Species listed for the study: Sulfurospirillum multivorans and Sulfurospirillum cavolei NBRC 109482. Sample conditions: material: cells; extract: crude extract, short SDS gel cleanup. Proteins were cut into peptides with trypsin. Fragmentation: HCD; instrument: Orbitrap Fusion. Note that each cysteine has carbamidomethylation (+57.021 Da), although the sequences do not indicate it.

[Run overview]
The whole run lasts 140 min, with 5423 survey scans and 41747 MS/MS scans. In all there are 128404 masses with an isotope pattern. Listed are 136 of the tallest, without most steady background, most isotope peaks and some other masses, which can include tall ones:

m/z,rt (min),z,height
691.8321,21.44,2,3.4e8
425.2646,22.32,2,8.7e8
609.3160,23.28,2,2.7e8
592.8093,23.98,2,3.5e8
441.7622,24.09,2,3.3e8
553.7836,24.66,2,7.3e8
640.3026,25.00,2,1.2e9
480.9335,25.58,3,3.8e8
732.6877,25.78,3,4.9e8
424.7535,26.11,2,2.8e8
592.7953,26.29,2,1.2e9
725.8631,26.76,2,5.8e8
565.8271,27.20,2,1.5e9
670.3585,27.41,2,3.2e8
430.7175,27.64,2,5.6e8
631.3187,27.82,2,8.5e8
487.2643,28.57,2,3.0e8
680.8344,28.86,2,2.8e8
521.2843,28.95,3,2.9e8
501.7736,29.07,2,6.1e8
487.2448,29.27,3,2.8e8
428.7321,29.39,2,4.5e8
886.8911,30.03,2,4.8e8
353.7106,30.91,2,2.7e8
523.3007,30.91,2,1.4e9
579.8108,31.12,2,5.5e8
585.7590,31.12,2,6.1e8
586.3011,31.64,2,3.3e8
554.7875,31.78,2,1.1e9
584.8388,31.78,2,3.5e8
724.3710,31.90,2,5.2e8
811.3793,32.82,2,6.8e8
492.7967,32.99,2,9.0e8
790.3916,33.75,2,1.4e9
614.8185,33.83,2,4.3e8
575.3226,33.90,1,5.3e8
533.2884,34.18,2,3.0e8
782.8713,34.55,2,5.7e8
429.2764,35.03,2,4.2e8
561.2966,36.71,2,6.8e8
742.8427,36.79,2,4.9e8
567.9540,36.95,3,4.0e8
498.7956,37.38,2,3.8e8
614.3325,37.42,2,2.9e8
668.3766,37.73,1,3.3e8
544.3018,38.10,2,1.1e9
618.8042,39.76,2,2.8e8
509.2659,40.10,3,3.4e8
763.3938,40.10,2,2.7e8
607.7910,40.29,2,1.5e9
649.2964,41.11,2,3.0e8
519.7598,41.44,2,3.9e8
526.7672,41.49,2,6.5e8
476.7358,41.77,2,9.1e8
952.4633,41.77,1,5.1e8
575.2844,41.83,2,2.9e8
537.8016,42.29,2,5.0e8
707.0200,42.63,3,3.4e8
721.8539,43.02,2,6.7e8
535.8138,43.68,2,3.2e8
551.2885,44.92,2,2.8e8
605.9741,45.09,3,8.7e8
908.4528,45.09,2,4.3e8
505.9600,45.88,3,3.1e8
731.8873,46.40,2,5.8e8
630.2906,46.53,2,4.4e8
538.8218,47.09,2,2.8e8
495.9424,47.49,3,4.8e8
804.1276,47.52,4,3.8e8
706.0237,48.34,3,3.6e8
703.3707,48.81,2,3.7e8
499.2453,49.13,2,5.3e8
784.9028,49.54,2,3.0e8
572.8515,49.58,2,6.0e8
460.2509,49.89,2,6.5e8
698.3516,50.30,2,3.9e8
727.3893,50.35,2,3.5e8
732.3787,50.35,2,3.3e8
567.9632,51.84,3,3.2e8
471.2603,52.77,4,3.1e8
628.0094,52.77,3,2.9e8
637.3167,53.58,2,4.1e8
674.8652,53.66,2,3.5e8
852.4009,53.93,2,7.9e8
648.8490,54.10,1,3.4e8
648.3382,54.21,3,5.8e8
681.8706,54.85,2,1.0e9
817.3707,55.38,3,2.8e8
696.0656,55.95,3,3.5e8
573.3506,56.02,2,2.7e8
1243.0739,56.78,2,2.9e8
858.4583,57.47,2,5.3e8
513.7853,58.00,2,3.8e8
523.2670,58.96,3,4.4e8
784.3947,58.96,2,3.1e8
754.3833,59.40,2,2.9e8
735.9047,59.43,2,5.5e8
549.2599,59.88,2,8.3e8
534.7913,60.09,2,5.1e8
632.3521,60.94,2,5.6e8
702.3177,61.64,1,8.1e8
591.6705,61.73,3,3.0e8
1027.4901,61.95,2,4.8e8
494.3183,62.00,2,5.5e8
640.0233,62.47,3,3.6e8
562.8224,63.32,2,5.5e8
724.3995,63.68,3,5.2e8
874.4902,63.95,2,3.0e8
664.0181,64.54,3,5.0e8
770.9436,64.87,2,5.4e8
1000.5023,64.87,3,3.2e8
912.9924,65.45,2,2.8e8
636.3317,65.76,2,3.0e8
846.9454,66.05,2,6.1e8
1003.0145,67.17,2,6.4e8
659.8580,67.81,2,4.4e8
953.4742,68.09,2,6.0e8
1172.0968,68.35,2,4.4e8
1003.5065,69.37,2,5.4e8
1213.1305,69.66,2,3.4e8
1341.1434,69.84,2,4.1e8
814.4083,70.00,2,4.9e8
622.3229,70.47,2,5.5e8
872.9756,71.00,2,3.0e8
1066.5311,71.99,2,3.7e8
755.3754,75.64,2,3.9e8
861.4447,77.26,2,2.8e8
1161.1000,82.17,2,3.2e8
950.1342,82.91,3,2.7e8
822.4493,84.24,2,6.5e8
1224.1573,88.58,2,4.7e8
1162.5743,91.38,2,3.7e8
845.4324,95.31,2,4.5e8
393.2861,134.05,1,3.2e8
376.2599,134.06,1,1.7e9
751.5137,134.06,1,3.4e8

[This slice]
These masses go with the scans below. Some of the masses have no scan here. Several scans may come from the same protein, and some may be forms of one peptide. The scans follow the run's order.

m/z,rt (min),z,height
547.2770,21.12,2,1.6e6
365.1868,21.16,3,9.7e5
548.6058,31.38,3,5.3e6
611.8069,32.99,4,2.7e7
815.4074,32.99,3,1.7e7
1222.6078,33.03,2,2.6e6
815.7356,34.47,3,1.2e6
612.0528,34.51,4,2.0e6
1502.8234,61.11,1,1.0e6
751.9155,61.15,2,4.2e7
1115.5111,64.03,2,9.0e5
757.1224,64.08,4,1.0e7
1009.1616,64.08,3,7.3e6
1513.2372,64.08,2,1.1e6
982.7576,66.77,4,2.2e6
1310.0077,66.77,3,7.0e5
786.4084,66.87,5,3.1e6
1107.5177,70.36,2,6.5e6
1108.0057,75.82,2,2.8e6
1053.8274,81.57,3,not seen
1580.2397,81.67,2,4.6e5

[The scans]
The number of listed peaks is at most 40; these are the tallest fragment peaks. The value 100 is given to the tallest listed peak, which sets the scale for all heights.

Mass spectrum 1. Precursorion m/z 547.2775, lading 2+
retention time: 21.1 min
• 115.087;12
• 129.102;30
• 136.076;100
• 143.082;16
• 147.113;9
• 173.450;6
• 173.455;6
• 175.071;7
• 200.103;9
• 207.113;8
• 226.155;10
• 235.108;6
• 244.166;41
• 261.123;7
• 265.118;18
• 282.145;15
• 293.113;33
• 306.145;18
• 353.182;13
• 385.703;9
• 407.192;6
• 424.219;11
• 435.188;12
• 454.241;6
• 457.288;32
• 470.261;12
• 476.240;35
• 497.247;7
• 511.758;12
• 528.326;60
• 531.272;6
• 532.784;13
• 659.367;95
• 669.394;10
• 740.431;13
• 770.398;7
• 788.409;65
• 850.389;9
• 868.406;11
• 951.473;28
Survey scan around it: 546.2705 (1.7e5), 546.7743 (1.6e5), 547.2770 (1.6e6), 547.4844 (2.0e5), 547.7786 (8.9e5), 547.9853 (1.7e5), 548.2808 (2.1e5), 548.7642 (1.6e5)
Assignment: AAYEMAGRPK [0.99]
Source protein: 3-oxoacyl-[acyl-carrier-protein] synthase 2 (SMUL_2526, A0AA86AN82)
Peaks accounted for: 136.076 = immonium Y, 659.367 = y6, 788.409 = y7, 528.326 = y5, 244.166 = y2, 476.240 = y8++, 293.113 = YE internal, 457.288 = y4, 129.102 = y1-H2O, 951.473 = y8, 306.145 = b3, 265.118 = YE-CO internal, 143.082 = b2, 435.188 = b4, 115.087 = a2, 511.758 = y9++, 226.155 = y2-H2O, 850.389 = b8, 147.113 = y1, 385.703 = y7-H2O++, 207.113 = AY-CO internal, 770.398 = y7-H2O, 407.192 = a4, 235.108 = AY internal

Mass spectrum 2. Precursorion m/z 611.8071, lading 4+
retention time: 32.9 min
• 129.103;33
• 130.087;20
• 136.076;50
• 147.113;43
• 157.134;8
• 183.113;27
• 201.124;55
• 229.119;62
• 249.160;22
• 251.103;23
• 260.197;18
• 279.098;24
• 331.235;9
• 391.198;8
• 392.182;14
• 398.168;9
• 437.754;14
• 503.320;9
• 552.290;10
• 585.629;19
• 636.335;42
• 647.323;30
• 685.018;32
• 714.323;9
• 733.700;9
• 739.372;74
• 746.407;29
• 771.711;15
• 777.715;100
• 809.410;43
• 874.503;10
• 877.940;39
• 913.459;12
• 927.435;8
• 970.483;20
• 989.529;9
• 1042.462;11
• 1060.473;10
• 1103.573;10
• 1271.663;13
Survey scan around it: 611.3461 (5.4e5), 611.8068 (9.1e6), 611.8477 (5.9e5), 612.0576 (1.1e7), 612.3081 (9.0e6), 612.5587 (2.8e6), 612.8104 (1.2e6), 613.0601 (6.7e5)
Assignment: IDYINAHGTSTPANDKNETAAIK [0.99]
Source protein: 3-oxoacyl-[acyl-carrier-protein] synthase 2 (SMUL_2526, A0AA86AN82)
Peaks accounted for: 777.715 = y22+++, 739.372 = y21+++, 229.119 = b2, 201.124 = a2, 136.076 = immonium Y, 147.113 = y1, 809.410 = y16++, 636.335 = y12++, 877.940 = y17++, 129.103 = y1-H2O, 685.018 = y20+++, 647.323 = y19+++, 746.407 = y7, 279.098 = DY internal, 251.103 = DY-CO internal, 970.483 = y19++, 130.087 = y1-NH3, 585.629 = y17+++, 260.197 = y2, 392.182 = b3, 437.754 = y8++, 1271.663 = y12, 913.459 = y18++, 552.290 = y10++, 1103.573 = y10, 874.503 = y8, 398.168 = PAND internal, 331.235 = y3, 989.529 = y9, 503.320 = y5, 391.198 = YIN internal

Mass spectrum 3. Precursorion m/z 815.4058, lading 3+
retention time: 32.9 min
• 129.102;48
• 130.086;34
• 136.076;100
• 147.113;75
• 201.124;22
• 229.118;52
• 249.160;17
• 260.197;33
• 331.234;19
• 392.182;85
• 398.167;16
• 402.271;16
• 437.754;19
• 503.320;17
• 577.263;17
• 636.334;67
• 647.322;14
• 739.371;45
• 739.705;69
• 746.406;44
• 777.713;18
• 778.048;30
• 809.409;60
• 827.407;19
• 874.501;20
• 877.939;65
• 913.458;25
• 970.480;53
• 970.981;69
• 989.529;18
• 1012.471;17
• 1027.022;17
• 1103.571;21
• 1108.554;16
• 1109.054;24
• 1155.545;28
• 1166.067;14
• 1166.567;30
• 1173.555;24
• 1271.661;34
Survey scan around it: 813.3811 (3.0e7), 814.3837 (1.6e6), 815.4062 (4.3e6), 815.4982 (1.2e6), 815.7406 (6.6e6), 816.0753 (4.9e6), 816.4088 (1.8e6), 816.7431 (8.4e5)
The same neutral mass as scan 2, at another charge and at about the same time. Shared peaks include that scan's y12, y12++, y16++, y17++, y18++, y19++, y21+++ and y22+++.
Assignment: IDYINAHGTSTPANDKNETAAIK [0.99]
Source protein: 3-oxoacyl-[acyl-carrier-protein] synthase 2 (SMUL_2526, A0AA86AN82)
Peaks accounted for: 136.076 = immonium Y, 392.182 = b3, 147.113 = y1, 739.705 = y21+++ isotope, 970.981 = y19++ isotope, 636.334 = y12++, 877.939 = y17++, 809.409 = y16++, 970.480 = y19++, 229.118 = b2, 129.102 = y1-H2O, 739.371 = y21+++, 746.406 = y7, 130.086 = y1-NH3, 1271.661 = y12, 260.197 = y2, 778.048 = y22+++ isotope, 1166.567 = y22++ isotope, 1155.545 = b11-H2O, 913.458 = y18++, 1109.054 = y21++ isotope, 1173.555 = b11, 201.124 = a2, 1103.571 = y10, 874.501 = y8, 331.234 = y3, 437.754 = y8++, 827.407 = b7, 777.713 = y22+++, 989.529 = y9, 1027.022 = y20++, 503.320 = y5, 398.167 = PAND internal, 1108.554 = y21++, 402.271 = y4, 1166.067 = y22++

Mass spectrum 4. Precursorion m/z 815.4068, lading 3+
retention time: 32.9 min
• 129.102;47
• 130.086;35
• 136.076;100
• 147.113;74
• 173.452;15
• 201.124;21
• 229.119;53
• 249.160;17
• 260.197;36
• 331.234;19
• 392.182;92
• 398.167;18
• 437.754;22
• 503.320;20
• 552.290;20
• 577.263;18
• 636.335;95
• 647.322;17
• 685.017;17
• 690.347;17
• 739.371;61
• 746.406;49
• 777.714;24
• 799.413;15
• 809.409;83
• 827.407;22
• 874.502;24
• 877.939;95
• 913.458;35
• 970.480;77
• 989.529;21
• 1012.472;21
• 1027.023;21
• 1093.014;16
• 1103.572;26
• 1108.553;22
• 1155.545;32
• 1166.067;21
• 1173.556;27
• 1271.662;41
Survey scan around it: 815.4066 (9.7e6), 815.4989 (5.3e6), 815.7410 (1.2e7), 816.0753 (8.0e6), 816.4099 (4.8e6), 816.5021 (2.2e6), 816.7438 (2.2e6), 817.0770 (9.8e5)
The same neutral mass as scan 2, at another charge and at about the same time. Recurring here: scan 2's y12++, y16++, y17++, y18++, y19++, y20+++, y21+++ and y22+++.
Assignment: IDYINAHGTSTPANDKNETAAIK [0.99]
Source protein: 3-oxoacyl-[acyl-carrier-protein] synthase 2 (SMUL_2526, A0AA86AN82)
Peaks accounted for: 136.076 = immonium Y, 636.335 = y12++, 877.939 = y17++, 392.182 = b3, 809.409 = y16++, 970.480 = y19++, 147.113 = y1, 739.371 = y21+++, 229.119 = b2, 746.406 = y7, 129.102 = y1-H2O, 1271.662 = y12, 260.197 = y2, 130.086 = y1-NH3, 913.458 = y18++, 1155.545 = b11-H2O, 1173.556 = b11, 1103.572 = y10, 874.502 = y8, 777.714 = y22+++, 827.407 = b7, 437.754 = y8++, 1108.553 = y21++, 1027.023 = y20++, 201.124 = a2, 1166.067 = y22++, 989.529 = y9, 503.320 = y5, 552.290 = y10++, 331.234 = y3, 398.167 = PAND internal, 685.017 = y20+++, 690.347 = b6, 1093.014 = b21++, 799.413 = a7

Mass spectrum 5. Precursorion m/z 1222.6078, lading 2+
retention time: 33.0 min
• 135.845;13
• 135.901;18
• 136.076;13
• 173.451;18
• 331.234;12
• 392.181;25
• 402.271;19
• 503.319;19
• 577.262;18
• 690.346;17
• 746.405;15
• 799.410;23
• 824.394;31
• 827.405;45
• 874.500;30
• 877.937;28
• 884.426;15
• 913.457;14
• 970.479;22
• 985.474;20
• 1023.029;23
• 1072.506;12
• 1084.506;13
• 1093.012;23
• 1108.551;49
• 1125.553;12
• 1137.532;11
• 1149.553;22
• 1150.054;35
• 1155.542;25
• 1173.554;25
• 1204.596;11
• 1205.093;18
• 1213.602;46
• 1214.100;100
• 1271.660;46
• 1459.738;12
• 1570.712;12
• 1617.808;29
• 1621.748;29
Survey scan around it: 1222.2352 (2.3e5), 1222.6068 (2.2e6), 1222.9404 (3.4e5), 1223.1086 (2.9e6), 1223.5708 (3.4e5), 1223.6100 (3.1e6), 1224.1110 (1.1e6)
The same neutral mass as scan 2, in a different charge state and at about the same time. The peaks in common include scan 2's y3, y5, y7, y8, y12, y17++, y18++ and y19++.
Assignment: IDYINAHGTSTPANDKNETAAIK [0.99]
Source protein: 3-oxoacyl-[acyl-carrier-protein] synthase 2 (SMUL_2526, A0AA86AN82)
Peaks accounted for: 1214.100 = p-NH3++, 1108.551 = y21++, 1213.602 = p-H2O++, 1271.660 = y12, 827.405 = b7, 1150.054 = b22++ isotope, 874.500 = y8, 1617.808 = y16, 877.937 = y17++, 392.181 = b3, 1173.554 = b11, 1155.542 = b11-H2O, 799.410 = a7, 1093.012 = b21++, 970.479 = y19++, 1149.553 = b22++, 985.474 = b9, 402.271 = y4, 503.319 = y5, 690.346 = b6, 746.405 = y7, 884.426 = b8, 913.457 = y18++, 136.076 = immonium Y, 1084.506 = b21-NH3++, 1459.738 = y14, 1072.506 = b10, 331.234 = y3, 1570.712 = b15

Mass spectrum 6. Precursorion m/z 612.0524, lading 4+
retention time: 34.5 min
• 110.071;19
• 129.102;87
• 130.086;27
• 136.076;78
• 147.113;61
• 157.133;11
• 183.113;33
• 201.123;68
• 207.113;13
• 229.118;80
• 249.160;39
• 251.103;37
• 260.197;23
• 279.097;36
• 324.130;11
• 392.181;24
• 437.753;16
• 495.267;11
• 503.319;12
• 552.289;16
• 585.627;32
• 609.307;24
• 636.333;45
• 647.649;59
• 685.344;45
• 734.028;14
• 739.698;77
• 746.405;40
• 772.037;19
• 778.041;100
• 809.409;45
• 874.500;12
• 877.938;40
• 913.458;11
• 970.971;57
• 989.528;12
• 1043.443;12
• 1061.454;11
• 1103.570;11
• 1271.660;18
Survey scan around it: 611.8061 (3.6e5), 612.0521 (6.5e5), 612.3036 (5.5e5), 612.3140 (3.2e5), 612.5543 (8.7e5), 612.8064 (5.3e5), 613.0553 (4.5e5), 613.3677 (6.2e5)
Against scan 5, the neutral mass is about 0.98 Da heavier. Shared peaks include that scan's b3, y5, y7, y8, y12, y17++ and y18++. Shifted by that mass, divided by the ion's charge: scan 5's y19++ to 970.971.
Assignment: IDYIN[+0.9840]AHGTSTPANDKNETAAIK [0.95]
Source protein: 3-oxoacyl-[acyl-carrier-protein] synthase 2 (SMUL_2526, A0AA86AN82)
Peaks accounted for: 778.041 = y22+++, 129.102 = y1-H2O, 229.118 = b2, 136.076 = immonium Y, 739.698 = y21+++, 201.123 = a2, 147.113 = y1, 647.649 = y19+++, 970.971 = y19++, 685.344 = y20+++, 809.409 = y16++, 636.333 = y12++, 877.938 = y17++, 746.405 = y7, 251.103 = DY-CO internal, 279.097 = DY internal, 585.627 = y17+++, 130.086 = y1-NH3, 392.181 = b3, 609.307 = y18+++, 260.197 = y2, 110.071 = immonium H, 1271.660 = y12, 552.289 = y10++, 437.753 = y8++, 874.500 = y8, 989.528 = y9, 503.319 = y5, 324.130 = N[+0.9840]AH internal, 495.267 = y9++, 913.458 = y18++, 1103.570 = y10

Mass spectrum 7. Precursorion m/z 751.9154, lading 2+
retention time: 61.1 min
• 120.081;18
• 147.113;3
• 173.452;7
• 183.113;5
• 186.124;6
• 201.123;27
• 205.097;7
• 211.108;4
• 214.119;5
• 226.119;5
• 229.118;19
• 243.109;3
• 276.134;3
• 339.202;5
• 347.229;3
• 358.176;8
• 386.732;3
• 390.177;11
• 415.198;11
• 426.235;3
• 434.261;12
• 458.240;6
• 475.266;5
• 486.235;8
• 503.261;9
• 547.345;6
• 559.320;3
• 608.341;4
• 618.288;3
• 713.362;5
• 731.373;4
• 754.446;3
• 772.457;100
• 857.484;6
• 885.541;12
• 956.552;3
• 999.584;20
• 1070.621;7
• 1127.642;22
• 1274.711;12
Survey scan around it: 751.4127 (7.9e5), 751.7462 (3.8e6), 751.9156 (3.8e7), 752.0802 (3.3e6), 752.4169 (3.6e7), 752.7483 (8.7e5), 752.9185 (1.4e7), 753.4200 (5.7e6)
Assignment: EVFGANIPQISSIK [0.99]
Source protein: 3-oxoacyl-[acyl-carrier-protein] synthase 2 (SMUL_2526, A0AA86AN82)
Peaks accounted for: 772.457 = y7, 201.123 = a2, 1127.642 = y11, 999.584 = y9, 229.118 = b2, 120.081 = immonium F, 434.261 = y4, 885.541 = y8, 1274.711 = y12, 415.198 = b4-H2O, 390.177 = FGAN internal, 486.235 = b5-H2O, 358.176 = b3-H2O, 1070.621 = y10, 205.097 = FG internal, 547.345 = y5, 713.362 = b7-H2O, 339.202 = IPQ internal, 226.119 = PQ internal, 211.108 = b2-H2O, 731.373 = b7, 276.134 = FGA internal, 147.113 = y1, 243.109 = GAN internal, 347.229 = y3, 618.288 = b6, 426.235 = PQIS internal, 754.446 = y7-H2O, 386.732 = y7++

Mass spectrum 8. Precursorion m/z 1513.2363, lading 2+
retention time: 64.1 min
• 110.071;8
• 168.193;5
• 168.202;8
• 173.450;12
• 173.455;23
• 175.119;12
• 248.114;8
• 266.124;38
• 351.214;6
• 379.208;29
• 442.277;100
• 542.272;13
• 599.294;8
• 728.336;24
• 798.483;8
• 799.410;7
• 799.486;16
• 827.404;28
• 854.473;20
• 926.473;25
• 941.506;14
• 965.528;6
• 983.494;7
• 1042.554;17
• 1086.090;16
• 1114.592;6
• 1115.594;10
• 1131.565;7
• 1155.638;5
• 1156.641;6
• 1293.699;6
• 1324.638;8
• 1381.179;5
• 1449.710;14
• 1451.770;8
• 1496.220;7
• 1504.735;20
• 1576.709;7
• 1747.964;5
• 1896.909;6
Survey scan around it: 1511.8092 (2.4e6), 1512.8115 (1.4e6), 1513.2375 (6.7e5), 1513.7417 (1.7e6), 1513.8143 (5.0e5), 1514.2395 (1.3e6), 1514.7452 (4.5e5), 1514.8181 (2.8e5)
Assignment: GAHIYGEVVGFGESGDASHITSPSLDGPLR [0.90]
Source protein: 3-oxoacyl-[acyl-carrier-protein] synthase 2 (SMUL_2526, A0AA86AN82)
Peaks accounted for: 442.277 = y4, 266.124 = b3, 379.208 = b4, 827.404 = b8, 926.473 = b9, 728.336 = b7, 854.473 = y8, 1504.735 = p-NH3++, 1042.554 = y10, 941.506 = y9, 542.272 = b5, 175.119 = y1, 599.294 = b6, 248.114 = b3-H2O, 110.071 = immonium H, 799.410 = a8, 983.494 = b10, 351.214 = a4, 1156.641 = y11 isotope, 1155.638 = y11

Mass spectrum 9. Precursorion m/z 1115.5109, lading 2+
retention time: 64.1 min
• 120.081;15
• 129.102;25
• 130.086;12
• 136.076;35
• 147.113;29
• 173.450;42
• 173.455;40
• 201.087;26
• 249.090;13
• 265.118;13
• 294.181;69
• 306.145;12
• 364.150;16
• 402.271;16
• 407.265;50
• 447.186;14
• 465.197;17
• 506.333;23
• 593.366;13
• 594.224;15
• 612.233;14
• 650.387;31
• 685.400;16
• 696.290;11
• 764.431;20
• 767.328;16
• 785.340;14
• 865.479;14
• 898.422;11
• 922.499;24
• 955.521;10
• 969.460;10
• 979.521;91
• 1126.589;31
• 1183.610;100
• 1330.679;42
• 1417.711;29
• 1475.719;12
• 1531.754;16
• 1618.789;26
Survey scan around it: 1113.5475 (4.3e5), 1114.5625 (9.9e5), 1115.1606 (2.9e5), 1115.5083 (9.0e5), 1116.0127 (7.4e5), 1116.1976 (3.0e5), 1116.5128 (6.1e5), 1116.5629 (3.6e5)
Assignment: AEYTM[+15.9949]SNSFGFGGTNGSVIFK [0.99]
Source protein: 3-oxoacyl-[acyl-carrier-protein] synthase 2 (SMUL_2526, A0AA86AN82)
Peaks accounted for: 1183.610 = y12, 979.521 = y10, 294.181 = y2, 407.265 = y3, 1330.679 = y13, 136.076 = immonium Y, 1126.589 = y11, 650.387 = y6, 147.113 = y1, 1417.711 = y14, 201.087 = b2, 1618.789 = y16, 129.102 = y1-H2O, 922.499 = y9, 506.333 = y4, 764.431 = y7, 465.197 = b4, 1531.754 = y15, 364.150 = b3, 594.224 = b5-H2O, 120.081 = immonium F, 612.233 = b5, 447.186 = b4-H2O, 865.479 = y8, 593.366 = y5, 249.090 = TM[+15.9949] internal, 265.118 = YT internal, 130.086 = y1-NH3

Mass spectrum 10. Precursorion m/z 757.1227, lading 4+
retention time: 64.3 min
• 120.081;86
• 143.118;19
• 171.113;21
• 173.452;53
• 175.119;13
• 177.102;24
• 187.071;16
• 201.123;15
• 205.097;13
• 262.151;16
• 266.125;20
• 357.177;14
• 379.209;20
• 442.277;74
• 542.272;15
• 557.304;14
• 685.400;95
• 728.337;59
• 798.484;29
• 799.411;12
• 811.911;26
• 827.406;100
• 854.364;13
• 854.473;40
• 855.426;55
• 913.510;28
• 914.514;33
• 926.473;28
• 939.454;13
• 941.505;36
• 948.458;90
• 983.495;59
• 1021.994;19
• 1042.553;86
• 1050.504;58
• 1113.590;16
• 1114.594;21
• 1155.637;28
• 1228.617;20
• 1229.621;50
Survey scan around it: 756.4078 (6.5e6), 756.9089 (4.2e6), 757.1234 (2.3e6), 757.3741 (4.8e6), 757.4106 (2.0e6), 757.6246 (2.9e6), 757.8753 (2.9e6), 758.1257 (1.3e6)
The same neutral mass as scan 8, at another charge and at about the same time. Shared peaks include scan 8's b9, b10, y1, y4, y8, y9, y10 and y11.
Assignment: GAHIYGEVVGFGESGDASHITSPSLDGPLR [0.99]
Source protein: 3-oxoacyl-[acyl-carrier-protein] synthase 2 (SMUL_2526, A0AA86AN82)
Peaks accounted for: 827.406 = b8, 948.458 = y19++, 1042.553 = y10, 120.081 = immonium F, 442.277 = y4, 983.495 = b10, 728.337 = b7, 1050.504 = y21++, 855.426 = y17++, 854.473 = y8, 941.505 = y9, 926.473 = b9, 1155.637 = y11, 811.911 = y16++, 177.102 = GF-CO internal, 379.209 = b4, 266.125 = b3, 1021.994 = y20++, 187.071 = GE internal, 201.123 = SL internal, 542.272 = b5, 557.304 = y5, 939.454 = y19-H2O++, 205.097 = GF internal, 175.119 = y1, 799.411 = a8

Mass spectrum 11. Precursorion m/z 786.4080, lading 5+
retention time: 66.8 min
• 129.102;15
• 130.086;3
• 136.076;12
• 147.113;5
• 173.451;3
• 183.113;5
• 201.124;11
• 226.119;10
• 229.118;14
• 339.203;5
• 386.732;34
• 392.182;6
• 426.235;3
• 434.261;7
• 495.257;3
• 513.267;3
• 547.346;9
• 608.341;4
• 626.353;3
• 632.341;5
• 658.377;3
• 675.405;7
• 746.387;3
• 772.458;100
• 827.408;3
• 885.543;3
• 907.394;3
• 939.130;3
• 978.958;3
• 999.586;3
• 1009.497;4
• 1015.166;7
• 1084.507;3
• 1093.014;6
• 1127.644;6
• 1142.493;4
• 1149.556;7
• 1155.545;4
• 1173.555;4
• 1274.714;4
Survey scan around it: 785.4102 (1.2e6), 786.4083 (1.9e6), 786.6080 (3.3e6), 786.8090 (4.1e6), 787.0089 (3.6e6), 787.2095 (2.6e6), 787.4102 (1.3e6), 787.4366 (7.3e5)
Against scan 5, this peptide measures about 1483.80 Da heavier. Recurring here: that scan's b3, b7, b11, b21++ and b22++.
Assignment: IDYINAHGTSTPANDKNETAAIKEVFGANIPQISSIK [0.90]
Source protein: 3-oxoacyl-[acyl-carrier-protein] synthase 2 (SMUL_2526, A0AA86AN82)
Peaks accounted for: 772.458 = y7, 386.732 = y7++, 129.102 = y1-H2O, 229.118 = b2, 136.076 = immonium Y, 201.124 = a2, 226.119 = PQ internal, 547.346 = y5, 434.261 = y4, 1149.556 = b22++, 1015.166 = b29+++, 675.405 = y6, 1093.014 = b21++, 392.182 = b3, 1127.644 = y11, 147.113 = y1, 339.203 = IPQ internal, 1173.555 = b11, 1274.714 = y12, 1155.545 = b11-H2O, 885.543 = y8, 999.586 = y9, 827.408 = b7, 513.267 = PQISS internal, 1084.507 = b21-NH3++, 426.235 = PQIS internal, 658.377 = y6-NH3, 130.086 = y1-NH3, 626.353 = PQISSI internal

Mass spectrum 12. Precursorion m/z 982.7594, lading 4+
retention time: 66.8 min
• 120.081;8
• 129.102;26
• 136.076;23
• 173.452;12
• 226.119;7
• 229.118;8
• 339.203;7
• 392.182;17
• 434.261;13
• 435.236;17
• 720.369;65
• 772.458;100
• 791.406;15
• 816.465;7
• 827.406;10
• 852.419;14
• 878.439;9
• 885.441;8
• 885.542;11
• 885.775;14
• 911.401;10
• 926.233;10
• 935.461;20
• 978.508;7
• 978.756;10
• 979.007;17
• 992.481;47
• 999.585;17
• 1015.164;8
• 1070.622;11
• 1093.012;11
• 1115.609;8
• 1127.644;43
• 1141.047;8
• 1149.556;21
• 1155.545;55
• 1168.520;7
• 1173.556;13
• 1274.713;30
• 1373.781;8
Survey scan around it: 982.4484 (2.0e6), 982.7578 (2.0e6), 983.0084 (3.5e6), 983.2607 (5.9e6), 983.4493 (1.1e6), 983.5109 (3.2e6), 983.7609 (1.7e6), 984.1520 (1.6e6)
Same neutral mass as scan 11, in a different charge state and at about the same time. Recurring here: scan 11's b22++, b29+++, y4, y7, y8, y9, y11 and y12.
Assignment: IDYINAHGTSTPANDKNETAAIKEVFGANIPQISSIK [0.90]
Source protein: 3-oxoacyl-[acyl-carrier-protein] synthase 2 (SMUL_2526, A0AA86AN82)
Peaks accounted for: 772.458 = y7, 1155.545 = b11-H2O, 1127.644 = y11, 1274.713 = y12, 129.102 = y1-H2O, 136.076 = immonium Y, 1149.556 = b22++, 979.007 = p-NH3++++ 2nd isotope, 999.585 = y9, 392.182 = b3, 885.775 = b25+++ isotope, 852.419 = b24+++, 1173.556 = b11, 434.261 = y4, 1070.622 = y10, 885.542 = y8, 1093.012 = b21++, 978.756 = p-NH3++++ isotope, 827.406 = b7, 229.118 = b2, 1115.609 = y21++, 1373.781 = y13, 1015.164 = b29+++, 120.081 = immonium F, 885.441 = b25+++, 1141.047 = b22-NH3++, 226.119 = PQ internal, 339.203 = IPQ internal, 978.508 = p-NH3++++

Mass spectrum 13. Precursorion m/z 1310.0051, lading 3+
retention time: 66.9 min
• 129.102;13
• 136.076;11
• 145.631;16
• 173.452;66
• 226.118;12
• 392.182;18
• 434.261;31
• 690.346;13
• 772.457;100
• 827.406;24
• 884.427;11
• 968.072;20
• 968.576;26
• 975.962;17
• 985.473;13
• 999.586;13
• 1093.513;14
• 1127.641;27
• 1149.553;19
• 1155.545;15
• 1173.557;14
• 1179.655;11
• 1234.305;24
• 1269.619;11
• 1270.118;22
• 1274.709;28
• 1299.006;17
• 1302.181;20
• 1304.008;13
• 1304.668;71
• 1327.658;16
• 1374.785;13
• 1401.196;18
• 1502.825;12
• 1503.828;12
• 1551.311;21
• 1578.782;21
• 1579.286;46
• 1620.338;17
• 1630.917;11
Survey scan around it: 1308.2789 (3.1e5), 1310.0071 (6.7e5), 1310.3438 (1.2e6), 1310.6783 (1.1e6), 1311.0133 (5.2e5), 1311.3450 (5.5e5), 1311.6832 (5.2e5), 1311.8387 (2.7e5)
Same neutral mass as scan 11, at another charge and at about the same time. Recurring here: scan 11's b7, b11, b22++, y4, y7, y9, y11 and y12.
Assignment: IDYINAHGTSTPANDKNETAAIKEVFGANIPQISSIK [0.90]
Source protein: 3-oxoacyl-[acyl-carrier-protein] synthase 2 (SMUL_2526, A0AA86AN82)
Peaks accounted for: 772.457 = y7, 1579.286 = b30++ isotope, 434.261 = y4, 1274.709 = y12, 1127.641 = y11, 827.406 = b7, 1270.118 = b24-NH3++ isotope, 1578.782 = b30++, 1551.311 = y30++, 1149.553 = b22++, 392.182 = b3, 1401.196 = b26++, 1327.658 = b25++, 1155.545 = b11-H2O, 1173.557 = b11, 129.102 = y1-H2O, 985.473 = b9, 1304.008 = p-H2O+++, 999.586 = y9, 690.346 = b6, 1503.828 = y14 isotope, 1502.825 = y14, 226.118 = PQ internal, 1630.917 = y15, 1179.655 = y22++, 1269.619 = b24-NH3++, 884.427 = b8, 136.076 = immonium Y

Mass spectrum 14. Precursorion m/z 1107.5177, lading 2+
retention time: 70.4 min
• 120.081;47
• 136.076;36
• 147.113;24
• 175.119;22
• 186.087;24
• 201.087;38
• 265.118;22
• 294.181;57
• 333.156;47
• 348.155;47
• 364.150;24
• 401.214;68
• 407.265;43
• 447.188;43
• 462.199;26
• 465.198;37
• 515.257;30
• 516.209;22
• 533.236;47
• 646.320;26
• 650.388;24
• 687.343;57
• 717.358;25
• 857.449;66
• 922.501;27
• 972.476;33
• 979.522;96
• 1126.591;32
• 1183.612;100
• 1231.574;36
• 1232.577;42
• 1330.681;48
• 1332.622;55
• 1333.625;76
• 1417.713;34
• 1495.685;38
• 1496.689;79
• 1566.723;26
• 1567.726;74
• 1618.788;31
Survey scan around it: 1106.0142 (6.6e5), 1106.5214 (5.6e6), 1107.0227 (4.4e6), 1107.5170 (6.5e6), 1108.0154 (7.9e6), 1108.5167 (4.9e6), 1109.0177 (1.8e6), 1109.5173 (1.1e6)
Compared with scan 9, this peptide measures about 15.99 Da lighter. The peaks in common include that scan's y6, y9, y10, y11, y12, y13, y14 and y16.
Assignment: AEYTMSNSFGFGGTNGSVIFK [0.99]
Source protein: 3-oxoacyl-[acyl-carrier-protein] synthase 2 (SMUL_2526, A0AA86AN82)
Peaks accounted for: 1183.612 = y12, 979.522 = y10, 294.181 = y2, 1330.681 = y13, 120.081 = immonium F, 447.188 = b4-H2O, 407.265 = y3, 201.087 = b2, 465.198 = b4, 136.076 = immonium Y, 1417.713 = y14, 1126.591 = y11, 1618.788 = y16, 922.501 = y9, 650.388 = y6, 364.150 = b3, 147.113 = y1, 265.118 = YT internal

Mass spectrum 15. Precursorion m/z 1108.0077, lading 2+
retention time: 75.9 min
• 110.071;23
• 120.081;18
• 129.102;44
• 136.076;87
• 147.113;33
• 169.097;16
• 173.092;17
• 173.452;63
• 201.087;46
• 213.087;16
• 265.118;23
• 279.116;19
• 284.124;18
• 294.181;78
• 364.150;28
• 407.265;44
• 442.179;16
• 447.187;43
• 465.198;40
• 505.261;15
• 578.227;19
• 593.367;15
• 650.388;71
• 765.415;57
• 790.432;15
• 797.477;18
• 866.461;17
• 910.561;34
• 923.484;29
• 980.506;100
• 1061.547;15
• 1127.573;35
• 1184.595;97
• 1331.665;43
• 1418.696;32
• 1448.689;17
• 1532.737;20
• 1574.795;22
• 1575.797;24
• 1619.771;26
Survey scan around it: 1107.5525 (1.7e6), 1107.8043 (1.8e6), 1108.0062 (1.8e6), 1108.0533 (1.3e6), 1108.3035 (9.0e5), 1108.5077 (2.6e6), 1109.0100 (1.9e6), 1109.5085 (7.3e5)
Against scan 14, this peptide measures about 0.98 Da heavier. Recurring here: scan 14's b2, b3, b4, y1, y2, y3 and y6. Moved by the same mass: that scan's y9 to 923.484, y10 to 980.506, y11 to 1127.573, y12 to 1184.595, y13 to 1331.665.
Assignment: AEYTMSNSFGFGGTN[+0.9840]GSVIFK [0.99]
Source protein: 3-oxoacyl-[acyl-carrier-protein] synthase 2 (SMUL_2526, A0AA86AN82)
Peaks accounted for: 980.506 = y10, 1184.595 = y12, 136.076 = immonium Y, 294.181 = y2, 650.388 = y6, 765.415 = y7, 201.087 = b2, 407.265 = y3, 129.102 = y1-H2O, 447.187 = b4-H2O, 1331.665 = y13, 465.198 = b4, 1127.573 = y11, 147.113 = y1, 1418.696 = y14, 923.484 = y9, 364.150 = b3, 1619.771 = y16, 265.118 = YT internal, 1532.737 = y15, 578.227 = b5-H2O, 120.081 = immonium F, 866.461 = y8, 173.092 = a2, 593.367 = y5

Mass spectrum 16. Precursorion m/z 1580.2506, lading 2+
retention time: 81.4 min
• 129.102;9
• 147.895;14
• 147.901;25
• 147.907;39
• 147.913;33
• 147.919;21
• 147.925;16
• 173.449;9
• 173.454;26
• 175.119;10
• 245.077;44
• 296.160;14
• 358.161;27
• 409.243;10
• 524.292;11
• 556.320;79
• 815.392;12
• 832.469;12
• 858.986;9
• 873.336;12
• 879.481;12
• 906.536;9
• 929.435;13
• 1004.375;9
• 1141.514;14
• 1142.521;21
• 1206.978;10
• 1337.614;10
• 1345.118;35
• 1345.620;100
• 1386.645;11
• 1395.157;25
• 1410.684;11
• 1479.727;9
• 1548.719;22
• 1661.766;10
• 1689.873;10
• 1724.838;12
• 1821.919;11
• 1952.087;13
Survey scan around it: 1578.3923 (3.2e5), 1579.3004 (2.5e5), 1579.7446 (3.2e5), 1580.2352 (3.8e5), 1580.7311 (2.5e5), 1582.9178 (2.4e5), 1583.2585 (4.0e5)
Assignment: DEILPPTINYENPDPDCDLDYIPNVAR picked at isotope +1 [0.30] / DEILPPTIN[+0.9840]YENPDPDCDLDYIPNVAR [0.20] / DEILPPTINYEN[+0.9840]PDPDCDLDYIPNVAR [0.10]
The 1 Da shift has two readings: isotope or deamidation.
Source protein: 3-oxoacyl-[acyl-carrier-protein] synthase 2 (SMUL_2526, A0AA86AN82), if the peptide is right
Peaks accounted for (first sequence): 556.320 = y5, 245.077 = b2, 358.161 = b3, 296.160 = PPT internal, 832.469 = y7, 879.481 = b8, 175.119 = y1, 409.243 = LPPT internal

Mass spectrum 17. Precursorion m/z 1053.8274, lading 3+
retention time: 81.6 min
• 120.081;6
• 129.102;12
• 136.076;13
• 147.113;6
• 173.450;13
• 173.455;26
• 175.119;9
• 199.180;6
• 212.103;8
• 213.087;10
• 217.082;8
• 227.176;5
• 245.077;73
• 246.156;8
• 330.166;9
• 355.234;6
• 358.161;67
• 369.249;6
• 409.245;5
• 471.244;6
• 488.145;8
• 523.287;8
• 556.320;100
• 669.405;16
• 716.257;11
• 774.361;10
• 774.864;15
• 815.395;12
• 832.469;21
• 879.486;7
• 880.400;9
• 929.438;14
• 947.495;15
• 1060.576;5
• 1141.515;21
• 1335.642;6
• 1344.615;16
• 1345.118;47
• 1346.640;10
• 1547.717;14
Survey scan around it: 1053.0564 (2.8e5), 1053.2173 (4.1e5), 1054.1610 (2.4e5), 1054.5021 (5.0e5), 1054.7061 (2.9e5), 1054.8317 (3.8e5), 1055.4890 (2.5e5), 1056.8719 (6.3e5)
Assignment: DEILPPTINYENPDPDCDLDYIPNVAR picked at isotope +1 [0.98]
Source protein: 3-oxoacyl-[acyl-carrier-protein] synthase 2 (SMUL_2526, A0AA86AN82)
Peaks accounted for: 556.320 = y5, 245.077 = b2, 358.161 = b3, 1345.118 = y23++ isotope, 832.469 = y7, 1344.615 = y23++, 669.405 = y6, 774.864 = y13++ isotope, 947.495 = y8, 1547.717 = y13, 136.076 = immonium Y, 716.257 = PDCDLD internal, 774.361 = y13++, 213.087 = PD internal, 880.400 = y15++, 175.119 = y1, 330.166 = a3, 217.082 = a2, 212.103 = NP internal, 488.145 = DPDC internal, 523.287 = PPTIN internal, 246.156 = y2, 879.486 = b8, 471.244 = b4, 1335.642 = y11, 199.180 = IL-CO internal, 227.176 = IL internal, 1060.576 = y9, 409.245 = LPPT internal

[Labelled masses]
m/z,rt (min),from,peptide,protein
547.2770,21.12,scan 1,AAYEMAGRPK,3-oxoacyl-[acyl-carrier-protein] synthase 2 (A0AA86AN82)
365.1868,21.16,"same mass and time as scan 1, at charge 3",AAYEMAGRPK,3-oxoacyl-[acyl-carrier-protein] synthase 2 (A0AA86AN82)
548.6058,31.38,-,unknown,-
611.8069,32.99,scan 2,IDYINAHGTSTPANDKNETAAIK,3-oxoacyl-[acyl-carrier-protein] synthase 2 (A0AA86AN82)
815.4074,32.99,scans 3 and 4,IDYINAHGTSTPANDKNETAAIK,3-oxoacyl-[acyl-carrier-protein] synthase 2 (A0AA86AN82)
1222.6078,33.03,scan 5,IDYINAHGTSTPANDKNETAAIK,3-oxoacyl-[acyl-carrier-protein] synthase 2 (A0AA86AN82)
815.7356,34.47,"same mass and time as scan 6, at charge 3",IDYIN[+0.9840]AHGTSTPANDKNETAAIK,3-oxoacyl-[acyl-carrier-protein] synthase 2 (A0AA86AN82)
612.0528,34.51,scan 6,IDYIN[+0.9840]AHGTSTPANDKNETAAIK,3-oxoacyl-[acyl-carrier-protein] synthase 2 (A0AA86AN82)
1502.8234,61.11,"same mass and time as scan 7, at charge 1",EVFGANIPQISSIK,3-oxoacyl-[acyl-carrier-protein] synthase 2 (A0AA86AN82)
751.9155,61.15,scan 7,EVFGANIPQISSIK,3-oxoacyl-[acyl-carrier-protein] synthase 2 (A0AA86AN82)
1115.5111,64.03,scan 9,AEYTM[+15.9949]SNSFGFGGTNGSVIFK,3-oxoacyl-[acyl-carrier-protein] synthase 2 (A0AA86AN82)
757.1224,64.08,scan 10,GAHIYGEVVGFGESGDASHITSPSLDGPLR,3-oxoacyl-[acyl-carrier-protein] synthase 2 (A0AA86AN82)
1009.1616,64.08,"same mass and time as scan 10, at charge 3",GAHIYGEVVGFGESGDASHITSPSLDGPLR,3-oxoacyl-[acyl-carrier-protein] synthase 2 (A0AA86AN82)
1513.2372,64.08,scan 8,GAHIYGEVVGFGESGDASHITSPSLDGPLR,3-oxoacyl-[acyl-carrier-protein] synthase 2 (A0AA86AN82)
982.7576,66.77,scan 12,IDYINAHGTSTPANDKNETAAIKEVFGANIPQISSIK,3-oxoacyl-[acyl-carrier-protein] synthase 2 (A0AA86AN82)
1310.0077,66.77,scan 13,IDYINAHGTSTPANDKNETAAIKEVFGANIPQISSIK,3-oxoacyl-[acyl-carrier-protein] synthase 2 (A0AA86AN82)
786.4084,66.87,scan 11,IDYINAHGTSTPANDKNETAAIKEVFGANIPQISSIK,3-oxoacyl-[acyl-carrier-protein] synthase 2 (A0AA86AN82)
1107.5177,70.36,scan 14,AEYTMSNSFGFGGTNGSVIFK,3-oxoacyl-[acyl-carrier-protein] synthase 2 (A0AA86AN82)
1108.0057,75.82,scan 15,AEYTMSNSFGFGGTN[+0.9840]GSVIFK,3-oxoacyl-[acyl-carrier-protein] synthase 2 (A0AA86AN82)
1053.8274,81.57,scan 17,DEILPPTINYENPDPDCDLDYIPNVAR picked at isotope +1,3-oxoacyl-[acyl-carrier-protein] synthase 2 (A0AA86AN82)
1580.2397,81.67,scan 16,DEILPPTINYENPDPDCDLDYIPNVAR picked at isotope +1 (only a guess),"3-oxoacyl-[acyl-carrier-protein] synthase 2 (A0AA86AN82), if the peptide is right"

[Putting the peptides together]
- Scans 1, 2, 3, 4, 5, 6, 7, 8, 9, 10, 11, 12, 13, 14, 15 and 17: 7 peptides of 3-oxoacyl-[acyl-carrier-protein] synthase 2 (SMUL_2526, A0AA86AN82). These scans cover residues 248-277, 281-327, 351-377 and 381-401 of its 403 residues. Scan 16 may belong here too.